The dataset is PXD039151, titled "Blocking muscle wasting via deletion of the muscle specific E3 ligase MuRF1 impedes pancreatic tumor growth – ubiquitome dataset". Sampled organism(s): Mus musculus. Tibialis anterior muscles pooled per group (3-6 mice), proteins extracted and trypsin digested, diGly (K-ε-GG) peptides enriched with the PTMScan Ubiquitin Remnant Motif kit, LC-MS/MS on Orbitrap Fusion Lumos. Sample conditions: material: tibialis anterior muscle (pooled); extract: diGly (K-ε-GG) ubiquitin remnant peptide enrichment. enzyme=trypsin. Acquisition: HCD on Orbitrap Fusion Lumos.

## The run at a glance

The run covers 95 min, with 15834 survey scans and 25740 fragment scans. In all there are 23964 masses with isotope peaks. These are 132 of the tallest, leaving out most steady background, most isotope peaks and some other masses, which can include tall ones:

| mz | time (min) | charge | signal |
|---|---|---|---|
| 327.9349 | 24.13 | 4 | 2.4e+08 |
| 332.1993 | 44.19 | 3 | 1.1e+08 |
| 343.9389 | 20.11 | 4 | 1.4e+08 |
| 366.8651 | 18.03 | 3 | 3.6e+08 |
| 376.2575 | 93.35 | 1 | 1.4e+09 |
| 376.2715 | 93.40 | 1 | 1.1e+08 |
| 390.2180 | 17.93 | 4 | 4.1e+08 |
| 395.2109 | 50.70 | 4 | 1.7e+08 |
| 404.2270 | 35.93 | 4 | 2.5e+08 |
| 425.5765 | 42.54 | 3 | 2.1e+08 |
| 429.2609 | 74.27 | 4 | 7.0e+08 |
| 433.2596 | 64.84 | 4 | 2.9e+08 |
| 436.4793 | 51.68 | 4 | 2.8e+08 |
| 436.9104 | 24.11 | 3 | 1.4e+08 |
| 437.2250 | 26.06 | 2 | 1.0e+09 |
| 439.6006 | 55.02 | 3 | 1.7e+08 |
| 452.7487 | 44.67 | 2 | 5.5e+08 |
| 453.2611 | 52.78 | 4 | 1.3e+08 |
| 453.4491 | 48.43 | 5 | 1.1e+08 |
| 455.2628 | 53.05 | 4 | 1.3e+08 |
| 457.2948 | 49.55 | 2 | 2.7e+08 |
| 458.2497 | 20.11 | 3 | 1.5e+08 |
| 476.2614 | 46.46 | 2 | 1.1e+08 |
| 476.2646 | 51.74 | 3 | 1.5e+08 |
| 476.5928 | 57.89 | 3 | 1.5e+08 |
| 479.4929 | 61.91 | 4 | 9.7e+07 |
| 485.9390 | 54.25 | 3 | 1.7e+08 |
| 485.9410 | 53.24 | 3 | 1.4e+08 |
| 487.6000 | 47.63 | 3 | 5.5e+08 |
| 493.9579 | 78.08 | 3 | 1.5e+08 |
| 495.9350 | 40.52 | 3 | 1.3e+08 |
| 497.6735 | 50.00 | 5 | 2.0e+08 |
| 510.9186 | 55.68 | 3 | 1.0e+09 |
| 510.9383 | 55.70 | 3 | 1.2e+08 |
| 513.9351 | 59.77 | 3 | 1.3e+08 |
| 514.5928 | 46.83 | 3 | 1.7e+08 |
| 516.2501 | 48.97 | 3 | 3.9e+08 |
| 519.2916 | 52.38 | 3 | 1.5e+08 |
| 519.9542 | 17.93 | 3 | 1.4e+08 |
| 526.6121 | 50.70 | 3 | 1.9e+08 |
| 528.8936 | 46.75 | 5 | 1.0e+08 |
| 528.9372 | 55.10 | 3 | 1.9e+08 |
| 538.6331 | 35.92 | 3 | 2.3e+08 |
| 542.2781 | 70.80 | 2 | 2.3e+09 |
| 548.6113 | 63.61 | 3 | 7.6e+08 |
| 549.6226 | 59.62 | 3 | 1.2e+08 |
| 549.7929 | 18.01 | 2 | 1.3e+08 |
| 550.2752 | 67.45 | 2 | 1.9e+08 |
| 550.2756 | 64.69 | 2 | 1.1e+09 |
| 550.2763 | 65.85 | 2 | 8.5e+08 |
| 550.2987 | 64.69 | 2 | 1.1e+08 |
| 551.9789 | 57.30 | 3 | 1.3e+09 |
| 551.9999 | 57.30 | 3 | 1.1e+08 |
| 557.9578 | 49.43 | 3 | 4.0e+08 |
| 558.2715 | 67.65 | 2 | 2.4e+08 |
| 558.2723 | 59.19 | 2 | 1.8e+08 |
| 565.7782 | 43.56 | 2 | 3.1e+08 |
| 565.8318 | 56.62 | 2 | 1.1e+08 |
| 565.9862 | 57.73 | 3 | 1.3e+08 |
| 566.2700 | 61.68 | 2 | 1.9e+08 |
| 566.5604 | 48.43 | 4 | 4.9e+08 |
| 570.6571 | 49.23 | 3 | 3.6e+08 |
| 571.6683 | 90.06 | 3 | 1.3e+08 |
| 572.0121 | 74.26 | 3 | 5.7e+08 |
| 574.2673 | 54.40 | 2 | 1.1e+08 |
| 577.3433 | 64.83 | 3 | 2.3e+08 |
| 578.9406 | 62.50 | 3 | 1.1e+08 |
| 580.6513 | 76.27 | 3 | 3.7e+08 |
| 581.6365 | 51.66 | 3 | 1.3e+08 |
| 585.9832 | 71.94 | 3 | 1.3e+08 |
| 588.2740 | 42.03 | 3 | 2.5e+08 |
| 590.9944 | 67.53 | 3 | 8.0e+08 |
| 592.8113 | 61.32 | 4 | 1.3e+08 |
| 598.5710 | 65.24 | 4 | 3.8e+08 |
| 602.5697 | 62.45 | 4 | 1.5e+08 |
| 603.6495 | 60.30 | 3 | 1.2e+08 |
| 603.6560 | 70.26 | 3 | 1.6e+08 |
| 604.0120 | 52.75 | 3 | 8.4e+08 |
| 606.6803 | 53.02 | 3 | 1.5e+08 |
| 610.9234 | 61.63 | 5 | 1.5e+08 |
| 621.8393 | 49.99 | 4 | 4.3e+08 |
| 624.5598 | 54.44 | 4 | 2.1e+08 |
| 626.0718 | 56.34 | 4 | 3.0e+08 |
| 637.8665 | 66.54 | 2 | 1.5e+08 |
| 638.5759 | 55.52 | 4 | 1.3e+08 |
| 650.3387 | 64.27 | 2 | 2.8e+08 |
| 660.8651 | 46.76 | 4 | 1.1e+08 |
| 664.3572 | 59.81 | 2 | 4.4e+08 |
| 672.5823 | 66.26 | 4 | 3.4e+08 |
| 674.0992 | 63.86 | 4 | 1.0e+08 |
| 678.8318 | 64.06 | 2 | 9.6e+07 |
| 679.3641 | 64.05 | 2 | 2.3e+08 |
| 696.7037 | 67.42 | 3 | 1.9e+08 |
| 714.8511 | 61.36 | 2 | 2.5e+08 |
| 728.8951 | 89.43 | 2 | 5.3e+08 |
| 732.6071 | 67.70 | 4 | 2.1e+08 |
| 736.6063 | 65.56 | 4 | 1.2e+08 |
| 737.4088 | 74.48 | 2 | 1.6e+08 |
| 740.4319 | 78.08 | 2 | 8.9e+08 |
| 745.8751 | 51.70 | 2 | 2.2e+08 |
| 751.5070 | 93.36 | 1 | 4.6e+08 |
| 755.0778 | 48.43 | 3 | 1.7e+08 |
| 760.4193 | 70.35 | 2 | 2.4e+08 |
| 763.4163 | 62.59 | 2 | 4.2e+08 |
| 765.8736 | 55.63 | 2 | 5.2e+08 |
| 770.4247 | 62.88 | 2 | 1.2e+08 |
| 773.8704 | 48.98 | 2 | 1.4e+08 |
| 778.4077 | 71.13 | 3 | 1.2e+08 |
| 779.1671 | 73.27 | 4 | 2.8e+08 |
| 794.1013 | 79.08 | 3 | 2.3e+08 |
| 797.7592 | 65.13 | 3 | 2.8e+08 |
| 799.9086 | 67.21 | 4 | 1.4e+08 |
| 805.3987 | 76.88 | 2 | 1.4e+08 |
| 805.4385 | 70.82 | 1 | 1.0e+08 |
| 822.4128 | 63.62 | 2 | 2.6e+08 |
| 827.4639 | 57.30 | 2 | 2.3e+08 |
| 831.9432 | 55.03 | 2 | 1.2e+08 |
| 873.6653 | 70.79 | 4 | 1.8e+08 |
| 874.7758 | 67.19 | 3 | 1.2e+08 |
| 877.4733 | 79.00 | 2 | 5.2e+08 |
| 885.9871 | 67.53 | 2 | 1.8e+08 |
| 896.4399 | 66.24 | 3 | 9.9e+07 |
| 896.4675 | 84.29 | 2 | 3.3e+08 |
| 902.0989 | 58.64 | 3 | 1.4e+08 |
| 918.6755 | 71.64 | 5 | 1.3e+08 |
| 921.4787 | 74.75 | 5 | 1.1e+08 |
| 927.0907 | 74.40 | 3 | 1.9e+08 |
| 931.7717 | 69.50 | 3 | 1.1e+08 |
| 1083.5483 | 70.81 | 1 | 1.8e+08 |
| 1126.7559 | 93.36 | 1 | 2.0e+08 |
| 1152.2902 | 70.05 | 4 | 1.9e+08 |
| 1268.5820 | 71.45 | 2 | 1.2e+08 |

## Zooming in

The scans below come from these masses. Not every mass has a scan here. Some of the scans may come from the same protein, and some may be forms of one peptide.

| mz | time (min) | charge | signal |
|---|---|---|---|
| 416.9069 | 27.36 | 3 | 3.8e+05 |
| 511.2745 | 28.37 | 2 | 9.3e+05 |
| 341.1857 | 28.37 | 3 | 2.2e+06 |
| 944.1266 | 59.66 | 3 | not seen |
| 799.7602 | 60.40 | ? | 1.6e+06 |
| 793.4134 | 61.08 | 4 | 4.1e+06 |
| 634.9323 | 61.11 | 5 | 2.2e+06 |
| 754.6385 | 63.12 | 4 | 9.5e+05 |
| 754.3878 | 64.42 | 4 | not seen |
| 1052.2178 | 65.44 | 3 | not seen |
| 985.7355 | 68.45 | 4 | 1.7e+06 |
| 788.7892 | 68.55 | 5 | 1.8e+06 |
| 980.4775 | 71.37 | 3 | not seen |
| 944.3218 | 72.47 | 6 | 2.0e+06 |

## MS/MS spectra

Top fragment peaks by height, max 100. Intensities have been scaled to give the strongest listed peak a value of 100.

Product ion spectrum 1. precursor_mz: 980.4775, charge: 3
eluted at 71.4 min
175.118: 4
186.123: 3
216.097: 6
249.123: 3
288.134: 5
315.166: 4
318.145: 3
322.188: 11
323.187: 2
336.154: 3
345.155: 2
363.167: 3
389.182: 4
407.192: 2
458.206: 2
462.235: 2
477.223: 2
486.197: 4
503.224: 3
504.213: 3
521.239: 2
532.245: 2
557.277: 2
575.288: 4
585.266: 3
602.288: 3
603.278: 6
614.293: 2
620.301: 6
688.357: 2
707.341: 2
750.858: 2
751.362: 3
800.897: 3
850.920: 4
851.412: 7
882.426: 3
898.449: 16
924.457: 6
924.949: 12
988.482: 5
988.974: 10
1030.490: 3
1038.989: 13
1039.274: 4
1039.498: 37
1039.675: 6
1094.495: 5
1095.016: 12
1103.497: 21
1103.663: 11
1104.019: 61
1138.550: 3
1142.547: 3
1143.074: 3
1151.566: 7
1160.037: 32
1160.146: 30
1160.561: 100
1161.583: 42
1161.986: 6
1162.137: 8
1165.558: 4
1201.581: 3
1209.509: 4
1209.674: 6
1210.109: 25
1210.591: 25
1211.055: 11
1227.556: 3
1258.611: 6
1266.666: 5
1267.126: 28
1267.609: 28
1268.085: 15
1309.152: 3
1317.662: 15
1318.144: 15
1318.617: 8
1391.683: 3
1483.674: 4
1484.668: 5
ID: ASFTNVIETQ(+0.98)FTVSGLTEDQRYEFR (more likely than not); ASFTNVIETQFTVSGLTEDQ(+0.98)RYEFR (less likely)
The peaks do not settle the modification site.
Protein: Titin (Ttn, A2ASS6), if the peptide is right
Explained peaks (top candidate):
- 175.118: y1
- 216.097: int. TN
- 249.123: int. FT
- 288.134: b3-H2O
- 315.166: int. TNV
- 318.145: int. SFT-H2O
- 322.188: y2
- 336.154: int. SFT
- 345.155: int. FTN-H2O
- 363.167: int. FTN
- 389.182: b4-H2O
- 407.192: b4
- 462.235: int. FTNV
- 503.224: b5-H2O
- 504.213: b5-NH3
- 521.239: b5
- 602.288: b6-H2O
- 603.278: b6-NH3
- 614.293: y4
- 620.301: b6
- 707.341: y11^2
- 750.858: y12^2
- 751.362: y12^2 isotope
- 850.920: y14^2
- 898.449: y6
- 924.457: y15^2
- 988.974: y16^2
- 1030.490: y17-H2O^2
- 1039.498: y17^2
- 1095.016: y18-H2O^2
- 1104.019: y18^2
- 1151.566: y19-H2O^2
- 1160.561: y19^2
- 1201.581: y20-NH3^2
- 1210.109: y20^2
- 1258.611: y21-NH3^2
- 1267.126: y21^2
- 1317.662: y22^2
- 1483.674: y12-NH3
- 1484.668: y12-NH3 isotope

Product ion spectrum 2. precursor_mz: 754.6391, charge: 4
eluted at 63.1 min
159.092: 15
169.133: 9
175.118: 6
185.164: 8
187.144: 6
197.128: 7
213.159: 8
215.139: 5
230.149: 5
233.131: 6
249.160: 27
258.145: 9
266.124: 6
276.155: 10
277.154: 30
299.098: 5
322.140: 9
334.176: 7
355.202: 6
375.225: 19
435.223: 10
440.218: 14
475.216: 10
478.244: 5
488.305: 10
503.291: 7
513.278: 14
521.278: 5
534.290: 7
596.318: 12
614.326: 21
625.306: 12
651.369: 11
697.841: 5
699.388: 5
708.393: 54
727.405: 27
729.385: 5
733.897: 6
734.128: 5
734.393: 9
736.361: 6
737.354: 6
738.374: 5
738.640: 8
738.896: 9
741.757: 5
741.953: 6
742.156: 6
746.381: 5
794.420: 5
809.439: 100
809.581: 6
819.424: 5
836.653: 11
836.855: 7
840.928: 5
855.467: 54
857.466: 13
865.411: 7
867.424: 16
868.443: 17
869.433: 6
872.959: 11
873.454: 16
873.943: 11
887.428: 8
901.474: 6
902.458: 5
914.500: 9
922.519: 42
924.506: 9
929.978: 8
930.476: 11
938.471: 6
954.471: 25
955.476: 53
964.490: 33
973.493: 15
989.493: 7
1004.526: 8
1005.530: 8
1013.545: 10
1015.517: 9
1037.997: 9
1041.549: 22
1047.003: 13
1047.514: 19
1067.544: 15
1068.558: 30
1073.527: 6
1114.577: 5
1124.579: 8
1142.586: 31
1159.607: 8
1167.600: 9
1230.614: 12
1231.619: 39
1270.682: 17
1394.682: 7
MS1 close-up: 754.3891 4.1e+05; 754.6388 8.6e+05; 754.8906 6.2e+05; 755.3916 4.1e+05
ID: RNEITLQWTKPVYDGGSM(+15.99)ITGYIVEK selected as M+1 (almost certain)
Protein: Titin (Ttn, A2ASS6)
Explained peaks:
- 159.092: imm(W)
- 169.133: int. PV-CO
- 185.164: int. IV-CO
- 187.144: int. IT-CO
- 197.128: int. PV
- 213.159: int. IV
- 215.139: int. IT
- 230.149: int. TK
- 249.160: int. YI-CO
- 258.145: y2-H2O
- 276.155: y2
- 277.154: int. YI
- 322.140: int. TGY
- 334.176: int. GYI
- 355.202: b6-H2O^2
- 375.225: y3
- 435.223: int. ITGY
- 475.216: int. PVYD
- 488.305: y4
- 513.278: b4
- 521.278: b8^2
- 596.318: b5-H2O
- 614.326: b5
- 651.369: y5
- 708.393: y6
- 727.405: b6
- 733.897: b12^2
- 734.393: b12^2 isotope
- 809.439: y7
- 855.467: b7
- 872.959: b14^2
- 873.454: b14^2 isotope
- 901.474: b15^2
- 922.519: y8
- 929.978: b16^2
- 930.476: b16^2 isotope
- 964.490: b17-H2O^2
- 973.493: b17^2
- 1013.545: a8
- 1037.997: b18-H2O^2
- 1041.549: b8
- 1047.003: b18^2
- 1124.579: b9-H2O
- 1142.586: b9
- 1270.682: b10

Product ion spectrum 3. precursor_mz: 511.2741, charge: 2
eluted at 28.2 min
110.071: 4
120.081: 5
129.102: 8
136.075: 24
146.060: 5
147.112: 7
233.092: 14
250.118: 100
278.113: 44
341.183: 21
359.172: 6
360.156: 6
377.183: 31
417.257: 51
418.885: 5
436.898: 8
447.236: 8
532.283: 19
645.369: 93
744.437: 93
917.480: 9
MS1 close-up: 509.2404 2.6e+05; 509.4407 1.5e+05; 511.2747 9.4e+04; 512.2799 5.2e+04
ID: NYVIDK(+114.04)R (almost certain)
Protein: Titin (Ttn, A2ASS6)
Explained peaks:
- 136.075: imm(Y)
- 250.118: a2
- 278.113: b2
- 359.172: b3-H2O
- 360.156: b3-NH3
- 377.183: b3
- 417.257: y2
- 532.283: y3
- 645.369: y4
- 744.437: y5

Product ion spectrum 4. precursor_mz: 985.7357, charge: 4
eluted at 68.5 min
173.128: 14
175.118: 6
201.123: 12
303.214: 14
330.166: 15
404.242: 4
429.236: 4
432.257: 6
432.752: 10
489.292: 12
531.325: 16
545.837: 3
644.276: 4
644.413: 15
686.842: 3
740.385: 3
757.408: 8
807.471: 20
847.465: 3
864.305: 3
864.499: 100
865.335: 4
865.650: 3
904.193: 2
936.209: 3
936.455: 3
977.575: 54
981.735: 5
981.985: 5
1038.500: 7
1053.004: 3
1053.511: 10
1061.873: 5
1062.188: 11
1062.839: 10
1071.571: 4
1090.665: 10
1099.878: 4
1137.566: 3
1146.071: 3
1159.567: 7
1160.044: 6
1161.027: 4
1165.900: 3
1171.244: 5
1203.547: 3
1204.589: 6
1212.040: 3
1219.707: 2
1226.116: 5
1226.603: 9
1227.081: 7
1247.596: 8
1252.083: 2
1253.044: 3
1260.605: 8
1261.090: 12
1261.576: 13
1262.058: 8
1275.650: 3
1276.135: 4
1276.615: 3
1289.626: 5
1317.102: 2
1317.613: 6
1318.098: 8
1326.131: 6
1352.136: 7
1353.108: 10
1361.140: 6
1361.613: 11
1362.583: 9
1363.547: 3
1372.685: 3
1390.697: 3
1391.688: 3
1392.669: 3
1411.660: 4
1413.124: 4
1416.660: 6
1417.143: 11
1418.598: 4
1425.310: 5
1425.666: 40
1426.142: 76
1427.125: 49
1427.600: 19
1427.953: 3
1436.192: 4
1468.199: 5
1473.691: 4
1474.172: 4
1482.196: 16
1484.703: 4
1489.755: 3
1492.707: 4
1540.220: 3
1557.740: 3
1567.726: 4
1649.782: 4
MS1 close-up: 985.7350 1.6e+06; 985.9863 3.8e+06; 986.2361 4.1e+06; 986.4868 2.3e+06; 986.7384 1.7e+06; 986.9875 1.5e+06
ID: SLEVTNIAKDSMTVC(+57.02)WNRPDSDGGSEIIGYIVEKR (almost certain)
Protein: Titin (Ttn, A2ASS6)
Explained peaks:
- 173.128: a2
- 175.118: y1
- 201.123: b2
- 303.214: y2
- 330.166: b3
- 404.242: y6^2
- 429.236: b4
- 432.257: y3
- 432.752: y7^2
- 489.292: y8^2
- 531.325: y4
- 545.837: y9^2
- 644.413: y5
- 686.842: b13-H2O^2
- 740.385: b7-NH3
- 757.408: b7
- 807.471: y6
- 847.465: y7-NH3
- 864.499: y7
- 977.575: y8
- 1053.511: b18^2
- 1071.571: b10
- 1090.665: y9
- 1137.566: y30^3
- 1146.071: y20^2
- 1159.567: b20^2
- 1171.244: y31^3
- 1219.707: y10
- 1252.083: b22-NH3^2
- 1289.626: b12
- 1317.613: b24^2
- 1326.131: y23^2
- 1352.136: b25-H2O^2
- 1361.140: b25^2
- 1372.685: b13-H2O
- 1390.697: b13
- 1391.688: y24^2
- 1417.143: b26-NH3^2
- 1473.691: b27-NH3^2
- 1482.196: b27^2
- 1489.755: b14
- 1492.707: y26^2
- 1649.782: b15

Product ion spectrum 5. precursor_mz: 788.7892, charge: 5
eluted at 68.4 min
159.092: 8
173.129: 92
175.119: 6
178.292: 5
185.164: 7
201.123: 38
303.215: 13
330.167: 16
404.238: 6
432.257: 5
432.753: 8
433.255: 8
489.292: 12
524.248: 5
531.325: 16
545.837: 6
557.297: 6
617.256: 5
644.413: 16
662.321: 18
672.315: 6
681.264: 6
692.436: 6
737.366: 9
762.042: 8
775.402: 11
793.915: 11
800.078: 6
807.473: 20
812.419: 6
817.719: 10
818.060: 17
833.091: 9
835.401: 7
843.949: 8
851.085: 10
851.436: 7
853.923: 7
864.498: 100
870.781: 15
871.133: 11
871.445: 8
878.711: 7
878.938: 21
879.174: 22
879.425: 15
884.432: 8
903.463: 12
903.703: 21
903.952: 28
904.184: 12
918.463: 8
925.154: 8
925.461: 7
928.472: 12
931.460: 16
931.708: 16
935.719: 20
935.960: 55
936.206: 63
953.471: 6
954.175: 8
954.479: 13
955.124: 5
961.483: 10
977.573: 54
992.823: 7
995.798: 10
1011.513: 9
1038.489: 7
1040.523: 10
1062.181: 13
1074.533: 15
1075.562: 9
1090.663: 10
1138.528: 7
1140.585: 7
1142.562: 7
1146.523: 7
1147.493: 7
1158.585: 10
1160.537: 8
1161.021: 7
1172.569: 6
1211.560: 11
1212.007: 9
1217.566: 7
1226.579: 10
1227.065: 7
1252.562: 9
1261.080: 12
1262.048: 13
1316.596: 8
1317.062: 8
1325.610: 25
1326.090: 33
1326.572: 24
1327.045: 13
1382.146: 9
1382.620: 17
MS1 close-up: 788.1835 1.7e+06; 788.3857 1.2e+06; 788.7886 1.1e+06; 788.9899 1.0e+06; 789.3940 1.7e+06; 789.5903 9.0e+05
Same neutral mass as scan 4, in a different charge state and at about the same time. The peaks in common include scan 4's y6, y6^2, y7, y7^2, y8, y8^2, y9 and y9^2.
ID: SLEVTNIAKDSMTVC(+57.02)WNRPDSDGGSEIIGYIVEKR (highly likely)
Protein: Titin (Ttn, A2ASS6)
Explained peaks:
- 159.092: imm(W)
- 173.129: a2
- 175.119: y1
- 201.123: b2
- 303.215: y2
- 330.167: b3
- 404.238: y6^2
- 432.257: y3
- 432.753: y7^2
- 433.255: y7^2 isotope
- 489.292: y8^2
- 531.325: y4
- 545.837: y9^2
- 644.413: y5
- 807.473: y6
- 817.719: y21^3
- 818.060: y21^3 isotope
- 864.498: y7
- 884.432: y23^3
- 977.573: y8
- 1090.663: y9
- 1140.585: b11-H2O
- 1158.585: b11
- 1217.566: y21-NH3^2

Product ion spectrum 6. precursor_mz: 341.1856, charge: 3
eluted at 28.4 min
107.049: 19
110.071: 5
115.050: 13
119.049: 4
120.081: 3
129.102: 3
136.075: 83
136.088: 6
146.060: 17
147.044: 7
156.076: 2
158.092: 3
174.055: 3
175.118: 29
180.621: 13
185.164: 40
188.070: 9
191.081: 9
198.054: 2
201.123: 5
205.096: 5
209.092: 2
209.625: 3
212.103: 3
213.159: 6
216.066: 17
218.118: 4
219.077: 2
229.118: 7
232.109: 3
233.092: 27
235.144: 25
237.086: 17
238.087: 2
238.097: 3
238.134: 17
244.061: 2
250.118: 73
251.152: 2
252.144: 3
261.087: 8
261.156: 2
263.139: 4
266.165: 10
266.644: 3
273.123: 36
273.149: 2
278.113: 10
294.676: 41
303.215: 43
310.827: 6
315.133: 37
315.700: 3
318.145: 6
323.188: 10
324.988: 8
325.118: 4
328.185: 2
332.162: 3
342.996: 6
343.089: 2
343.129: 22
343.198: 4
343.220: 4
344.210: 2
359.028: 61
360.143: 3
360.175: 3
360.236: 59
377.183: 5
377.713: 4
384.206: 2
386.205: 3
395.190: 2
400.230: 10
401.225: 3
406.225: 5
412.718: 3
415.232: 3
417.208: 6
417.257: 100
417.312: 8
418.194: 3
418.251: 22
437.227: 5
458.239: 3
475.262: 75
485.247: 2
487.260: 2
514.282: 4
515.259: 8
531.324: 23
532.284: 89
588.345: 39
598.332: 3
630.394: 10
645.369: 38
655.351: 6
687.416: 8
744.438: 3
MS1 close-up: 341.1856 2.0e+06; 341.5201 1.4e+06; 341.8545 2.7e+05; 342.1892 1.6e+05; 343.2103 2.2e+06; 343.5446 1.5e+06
The same neutral mass as scan 3, in a different charge state and at about the same time. The peaks in common include that scan's b2, b3, y2, y3, y4 and y5.
ID: NYVIDK(+114.04)R (almost certain)
Protein: Titin (Ttn, A2ASS6)
Explained peaks:
- 136.075: imm(Y)
- 158.092: y1-NH3
- 175.118: y1
- 250.118: a2
- 261.087: b2-NH3
- 266.644: y3^2
- 278.113: b2
- 323.188: y4^2
- 328.185: int. VID
- 377.183: b3
- 400.230: y2-NH3
- 417.257: y2
- 515.259: y3-NH3
- 532.284: y3
- 645.369: y4
- 744.438: y5

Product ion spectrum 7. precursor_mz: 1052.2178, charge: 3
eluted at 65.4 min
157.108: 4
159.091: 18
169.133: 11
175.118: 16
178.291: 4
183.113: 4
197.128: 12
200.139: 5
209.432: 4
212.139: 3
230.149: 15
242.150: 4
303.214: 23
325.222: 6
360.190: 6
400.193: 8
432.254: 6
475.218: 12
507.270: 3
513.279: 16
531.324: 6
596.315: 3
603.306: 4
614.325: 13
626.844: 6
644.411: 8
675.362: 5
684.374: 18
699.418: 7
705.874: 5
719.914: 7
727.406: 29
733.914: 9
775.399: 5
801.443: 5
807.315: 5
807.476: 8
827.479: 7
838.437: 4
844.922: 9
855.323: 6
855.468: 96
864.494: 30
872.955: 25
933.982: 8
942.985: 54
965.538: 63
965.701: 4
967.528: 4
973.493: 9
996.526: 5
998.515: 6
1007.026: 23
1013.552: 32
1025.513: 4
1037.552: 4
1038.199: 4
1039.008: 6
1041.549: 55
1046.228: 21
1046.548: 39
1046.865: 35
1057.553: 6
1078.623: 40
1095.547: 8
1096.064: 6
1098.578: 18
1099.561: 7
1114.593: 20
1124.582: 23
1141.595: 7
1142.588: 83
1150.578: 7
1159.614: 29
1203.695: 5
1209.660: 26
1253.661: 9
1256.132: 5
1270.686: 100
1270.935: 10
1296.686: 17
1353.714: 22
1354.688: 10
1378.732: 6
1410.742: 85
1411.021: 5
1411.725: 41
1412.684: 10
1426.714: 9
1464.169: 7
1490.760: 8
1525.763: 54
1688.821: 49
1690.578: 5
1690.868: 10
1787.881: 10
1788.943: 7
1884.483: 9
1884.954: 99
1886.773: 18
ID: RNEITLQWTKPVYDGGSMITGYIVEKR (almost certain)
Protein: Titin (Ttn, A2ASS6)
Explained peaks:
- 157.108: y1-H2O
- 159.091: imm(W)
- 169.133: int. PV-CO
- 175.118: y1
- 197.128: int. PV
- 212.139: int. TK-H2O
- 230.149: int. TK
- 242.150: int. LQ
- 303.214: y2
- 325.222: int. KPV
- 360.190: int. PVY
- 400.193: b3
- 432.254: y3
- 475.218: int. PVYD
- 513.279: b4
- 531.324: y4
- 596.315: b5-H2O
- 614.325: b5
- 626.844: b10-H2O^2
- 644.411: y5
- 675.362: b11-H2O^2
- 684.374: b11^2
- 699.418: a6
- 705.874: y13^2
- 727.406: b6
- 733.914: b12^2
- 807.476: y6
- 838.437: b7-NH3
- 844.922: y15^2
- 855.468: b7
- 864.494: y7
- 872.955: b14^2
- 933.982: y17-H2O^2
- 942.985: y17^2
- 965.538: y8
- 973.493: b17^2
- 998.515: y18-NH3^2
- 1007.026: y18^2
- 1013.552: a8
- 1039.008: b18^2
- 1041.549: b8
- 1046.228: p-H2O^3
- 1046.548: p-NH3^3
- 1057.553: y19^2
- 1078.623: y9
- 1095.547: b19^2
- 1114.593: a9
- 1124.582: b9-H2O
- 1141.595: y20-H2O^2
- 1142.588: b9
- 1150.578: y20^2
- 1209.660: y10
- 1253.661: b10-NH3
- 1256.132: b22^2
- 1270.686: b10
- 1296.686: y11
- 1353.714: y12
- 1410.742: y13
- 1426.714: b25^2
- 1490.760: b26^2
- 1525.763: y14
- 1688.821: y15
- 1787.881: y16
- 1884.954: y17

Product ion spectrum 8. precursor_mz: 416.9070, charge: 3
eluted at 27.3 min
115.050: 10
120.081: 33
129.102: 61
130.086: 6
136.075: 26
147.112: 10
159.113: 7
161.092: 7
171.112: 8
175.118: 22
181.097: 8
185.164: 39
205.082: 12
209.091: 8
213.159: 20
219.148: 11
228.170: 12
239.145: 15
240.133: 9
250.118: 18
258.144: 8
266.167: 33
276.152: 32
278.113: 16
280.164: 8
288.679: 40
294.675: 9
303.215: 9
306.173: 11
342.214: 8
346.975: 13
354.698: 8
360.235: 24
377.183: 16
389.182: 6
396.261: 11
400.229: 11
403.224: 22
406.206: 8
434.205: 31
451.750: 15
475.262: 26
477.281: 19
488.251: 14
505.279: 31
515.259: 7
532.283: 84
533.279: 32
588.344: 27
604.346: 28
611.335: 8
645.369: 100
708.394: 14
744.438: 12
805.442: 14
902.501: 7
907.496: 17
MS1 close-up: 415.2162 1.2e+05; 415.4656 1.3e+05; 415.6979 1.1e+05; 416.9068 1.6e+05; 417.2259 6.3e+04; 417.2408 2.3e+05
Compared with scan 6, the neutral mass is about 227.16 Da heavier. The peaks in common include scan 6's y1, y3, y4 and y5. Shifted by that mass: that scan's b2 to 505.279 (b4 here), b3 to 604.346 (b5 here).
ID: VKNYVIDK(+114.04)R (almost certain)
Protein: Titin (Ttn, A2ASS6)
Explained peaks:
- 136.075: imm(Y)
- 175.118: y1
- 228.170: b2
- 342.214: b3
- 377.183: int. NYV
- 400.229: y2-NH3
- 406.206: int. KNY
- 477.281: a4
- 488.251: b4-NH3
- 505.279: b4
- 515.259: y3-NH3
- 532.283: y3
- 604.346: b5
- 645.369: y4
- 744.438: y5
- 907.496: y6

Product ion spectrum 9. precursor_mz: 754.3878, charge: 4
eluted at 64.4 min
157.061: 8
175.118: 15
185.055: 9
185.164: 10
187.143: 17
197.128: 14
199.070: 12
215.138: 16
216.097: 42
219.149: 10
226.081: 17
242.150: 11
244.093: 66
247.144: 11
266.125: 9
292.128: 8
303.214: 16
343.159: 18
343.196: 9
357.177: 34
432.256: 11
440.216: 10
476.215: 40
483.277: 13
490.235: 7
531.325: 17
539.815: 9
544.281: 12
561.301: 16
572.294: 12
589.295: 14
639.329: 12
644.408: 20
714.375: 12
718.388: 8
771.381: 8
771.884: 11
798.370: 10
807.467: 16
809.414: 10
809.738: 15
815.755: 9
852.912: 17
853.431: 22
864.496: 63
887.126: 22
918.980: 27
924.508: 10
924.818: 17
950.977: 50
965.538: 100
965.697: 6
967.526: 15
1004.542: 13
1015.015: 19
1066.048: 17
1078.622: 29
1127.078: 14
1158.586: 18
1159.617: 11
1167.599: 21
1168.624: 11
Compared with scan 7, the neutral mass is about 140.11 Da lighter. Recurring here: scan 7's y2, y3, y4, y5, y6, y7, y8 and y9.
ID: NEITLQWTKPVYDGGSM(+15.99)ITGYIVEKR (almost certain)
Protein: Titin (Ttn, A2ASS6)
Explained peaks:
- 175.118: y1
- 187.143: int. IT-CO
- 197.128: int. PV
- 215.138: int. IT
- 216.097: a2
- 226.081: b2-H2O
- 242.150: int. LQ
- 244.093: b2
- 303.214: y2
- 343.196: int. TLQ
- 357.177: b3
- 432.256: y3
- 440.216: b4-H2O
- 483.277: y8^2
- 531.325: y4
- 539.815: y9^2
- 644.408: y5
- 771.381: y14^2
- 771.884: y14^2 isotope
- 807.467: y6
- 852.912: y15^2
- 864.496: y7
- 918.980: y17-CH4SO^2
- 950.977: y17^2
- 965.538: y8
- 1015.015: y18^2
- 1078.622: y9
- 1158.586: y20^2

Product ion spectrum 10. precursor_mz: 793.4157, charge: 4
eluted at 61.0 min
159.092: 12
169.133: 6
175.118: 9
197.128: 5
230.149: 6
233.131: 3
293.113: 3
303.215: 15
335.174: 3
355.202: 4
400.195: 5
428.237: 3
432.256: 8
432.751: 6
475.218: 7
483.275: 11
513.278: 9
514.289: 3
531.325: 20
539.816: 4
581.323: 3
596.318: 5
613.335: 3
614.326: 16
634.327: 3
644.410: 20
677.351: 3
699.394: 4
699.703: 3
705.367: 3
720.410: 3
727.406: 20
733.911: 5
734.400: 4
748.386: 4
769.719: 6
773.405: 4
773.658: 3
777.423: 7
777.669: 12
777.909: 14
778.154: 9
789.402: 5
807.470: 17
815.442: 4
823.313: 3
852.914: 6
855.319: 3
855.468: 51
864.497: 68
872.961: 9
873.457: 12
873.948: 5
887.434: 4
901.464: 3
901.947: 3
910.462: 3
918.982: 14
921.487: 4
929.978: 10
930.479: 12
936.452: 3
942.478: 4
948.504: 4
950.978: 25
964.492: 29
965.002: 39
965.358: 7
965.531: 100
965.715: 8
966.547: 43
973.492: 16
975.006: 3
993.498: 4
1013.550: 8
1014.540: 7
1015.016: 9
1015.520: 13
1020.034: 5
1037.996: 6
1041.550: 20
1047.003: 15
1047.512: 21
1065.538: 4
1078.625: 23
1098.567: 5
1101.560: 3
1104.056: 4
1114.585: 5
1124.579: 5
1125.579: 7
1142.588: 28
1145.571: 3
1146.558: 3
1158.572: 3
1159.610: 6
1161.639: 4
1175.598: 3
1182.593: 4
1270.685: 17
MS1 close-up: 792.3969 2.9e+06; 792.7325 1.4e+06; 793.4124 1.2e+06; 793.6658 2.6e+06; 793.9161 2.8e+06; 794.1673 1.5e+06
Compared with scan 7, the neutral mass is about 16.00 Da heavier. Shared peaks include that scan's y2, y3, y4, y5, y6, y7, y8 and y9. Shifted by that mass, divided by the ion's charge: that scan's b18^2 to 1047.003, y15^2 to 852.914, y17^2 to 950.978, y18^2 to 1015.016, y19^2 to 1065.538.
ID: RNEITLQWTKPVYDGGSM(+15.99)ITGYIVEKR (almost certain)
Protein: Titin (Ttn, A2ASS6)
Explained peaks:
- 159.092: imm(W)
- 169.133: int. PV-CO
- 175.118: y1
- 197.128: int. PV
- 230.149: int. TK
- 303.215: y2
- 355.202: b6-H2O^2
- 400.195: b3
- 428.237: b7^2
- 432.256: y3
- 432.751: y7^2
- 475.218: int. PVYD
- 483.275: y8^2
- 513.278: b4
- 531.325: y4
- 539.816: y9^2
- 596.318: b5-H2O
- 613.335: y10^2
- 614.326: b5
- 634.327: y17^3
- 644.410: y5
- 705.367: y13-NH3^2
- 727.406: b6
- 733.911: b12^2
- 769.719: b20^3
- 807.470: y6
- 815.442: b13^2
- 852.914: y15^2
- 855.468: b7
- 864.497: y7
- 872.961: b14^2
- 873.457: b14^2 isotope
- 901.464: b15^2
- 918.982: y17-CH4SO^2
- 929.978: b16^2
- 930.479: b16^2 isotope
- 942.478: y17-NH3^2
- 948.504: y8-NH3
- 950.978: y17^2
- 964.492: b17-H2O^2
- 965.002: b17-H2O^2 isotope
- 965.531: y8
- 973.492: b17^2
- 1013.550: a8
- 1015.016: y18^2
- 1015.520: y18^2 isotope
- 1037.996: b18-H2O^2
- 1041.550: b8
- 1047.003: b18^2
- 1047.512: b18^2 isotope
- 1065.538: y19^2
- 1078.625: y9
- 1124.579: b9-H2O
- 1125.579: b9-NH3
- 1142.588: b9
- 1145.571: b20-NH3^2
- 1158.572: y20^2
- 1182.593: b21^2
- 1270.685: b10

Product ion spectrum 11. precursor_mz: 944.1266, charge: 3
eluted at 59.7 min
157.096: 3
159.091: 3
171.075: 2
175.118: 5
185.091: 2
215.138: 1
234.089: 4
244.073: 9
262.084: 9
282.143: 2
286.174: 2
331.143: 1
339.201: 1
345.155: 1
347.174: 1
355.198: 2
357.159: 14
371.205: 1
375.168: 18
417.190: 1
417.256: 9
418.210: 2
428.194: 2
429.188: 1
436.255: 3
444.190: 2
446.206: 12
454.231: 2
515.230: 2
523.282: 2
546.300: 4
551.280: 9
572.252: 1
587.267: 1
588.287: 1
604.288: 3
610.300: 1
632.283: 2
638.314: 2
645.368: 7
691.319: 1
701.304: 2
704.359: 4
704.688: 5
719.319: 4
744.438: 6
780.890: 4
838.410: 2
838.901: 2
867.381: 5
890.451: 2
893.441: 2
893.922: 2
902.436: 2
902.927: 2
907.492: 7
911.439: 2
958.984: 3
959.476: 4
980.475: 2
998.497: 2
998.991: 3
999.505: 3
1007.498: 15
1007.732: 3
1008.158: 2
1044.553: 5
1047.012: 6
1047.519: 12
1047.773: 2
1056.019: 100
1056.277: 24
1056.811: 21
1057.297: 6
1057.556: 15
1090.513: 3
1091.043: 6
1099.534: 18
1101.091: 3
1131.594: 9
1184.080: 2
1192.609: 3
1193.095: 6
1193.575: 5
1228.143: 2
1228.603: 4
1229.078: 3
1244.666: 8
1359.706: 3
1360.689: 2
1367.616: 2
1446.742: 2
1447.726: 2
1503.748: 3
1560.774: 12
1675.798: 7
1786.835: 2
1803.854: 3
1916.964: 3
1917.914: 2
ID: C(+57.02)TLAWSPPLQDGGSDISHYVVEK(+114.04)R selected as M+1 (almost certain)
Protein: Titin (Ttn, A2ASS6)
Explained peaks:
- 157.096: int. SP-CO
- 159.091: imm(W)
- 175.118: y1
- 185.091: int. SP
- 215.138: int. TL
- 234.089: a2
- 244.073: b2-H2O
- 262.084: b2
- 282.143: int. SPP
- 286.174: int. TLA
- 339.201: int. PLQ
- 345.155: int. AWS
- 347.174: a3
- 357.159: b3-H2O
- 371.205: int. LAW
- 375.168: b3
- 417.256: y2
- 418.210: a4
- 428.194: b4-H2O
- 436.255: int. PPLQ
- 446.206: b4
- 454.231: int. PLQD
- 546.300: y3
- 551.280: int. PPLQD
- 604.288: a5
- 632.283: b5
- 645.368: y4
- 691.319: a6
- 701.304: b6-H2O
- 719.319: b6
- 744.438: y5
- 780.890: y13^2
- 838.410: y14^2
- 890.451: y23^3
- 893.441: y15-H2O^2
- 893.922: y15-NH3^2
- 902.436: y15^2
- 907.492: y6
- 958.984: y16^2
- 998.497: y17-H2O^2
- 998.991: y17-NH3^2
- 1007.498: y17^2
- 1044.553: y7
- 1047.012: y18-H2O^2
- 1047.519: y18-NH3^2
- 1056.019: y18^2
- 1091.043: y19-NH3^2
- 1099.534: y19^2
- 1131.594: y8
- 1184.080: y20-NH3^2
- 1192.609: y20^2
- 1244.666: y9
- 1359.706: y10
- 1446.742: y11
- 1503.748: y12
- 1560.774: y13
- 1675.798: y14
- 1786.835: y15-NH3
- 1803.854: y15
- 1916.964: y16

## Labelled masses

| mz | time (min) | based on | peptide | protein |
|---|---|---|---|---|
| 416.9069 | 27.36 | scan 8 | VKNYVIDK(+114.04)R | Ttn |
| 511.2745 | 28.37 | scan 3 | NYVIDK(+114.04)R | Ttn |
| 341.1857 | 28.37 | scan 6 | NYVIDK(+114.04)R | Ttn |
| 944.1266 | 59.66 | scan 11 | C(+57.02)TLAWSPPLQDGGSDISHYVVEK(+114.04)R selected as M+1 | Ttn |
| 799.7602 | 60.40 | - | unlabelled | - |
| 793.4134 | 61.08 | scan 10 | RNEITLQWTKPVYDGGSM(+15.99)ITGYIVEKR | Ttn |
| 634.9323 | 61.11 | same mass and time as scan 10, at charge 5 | RNEITLQWTKPVYDGGSM(+15.99)ITGYIVEKR | Ttn |
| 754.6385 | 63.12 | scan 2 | RNEITLQWTKPVYDGGSM(+15.99)ITGYIVEK selected as M+1 | Ttn |
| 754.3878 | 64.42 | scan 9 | NEITLQWTKPVYDGGSM(+15.99)ITGYIVEKR | Ttn |
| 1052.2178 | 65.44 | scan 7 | RNEITLQWTKPVYDGGSMITGYIVEKR | Ttn |
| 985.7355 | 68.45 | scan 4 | SLEVTNIAKDSMTVC(+57.02)WNRPDSDGGSEIIGYIVEKR | Ttn |
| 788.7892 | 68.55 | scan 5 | SLEVTNIAKDSMTVC(+57.02)WNRPDSDGGSEIIGYIVEKR | Ttn |
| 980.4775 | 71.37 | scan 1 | ASFTNVIETQ(+0.98)FTVSGLTEDQRYEFR (uncertain) | Ttn, if the peptide is right |
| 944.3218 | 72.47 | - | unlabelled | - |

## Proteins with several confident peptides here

- Scans 2, 3, 4, 5, 6, 7, 8, 9, 10 and 11: 7 peptides of Titin (Ttn, A2ASS6). These scans cover residues 25323-25349, 25525-25548, 25613-25647 and 25936-25944 of its 35213 residues. Scan 1 may belong here too.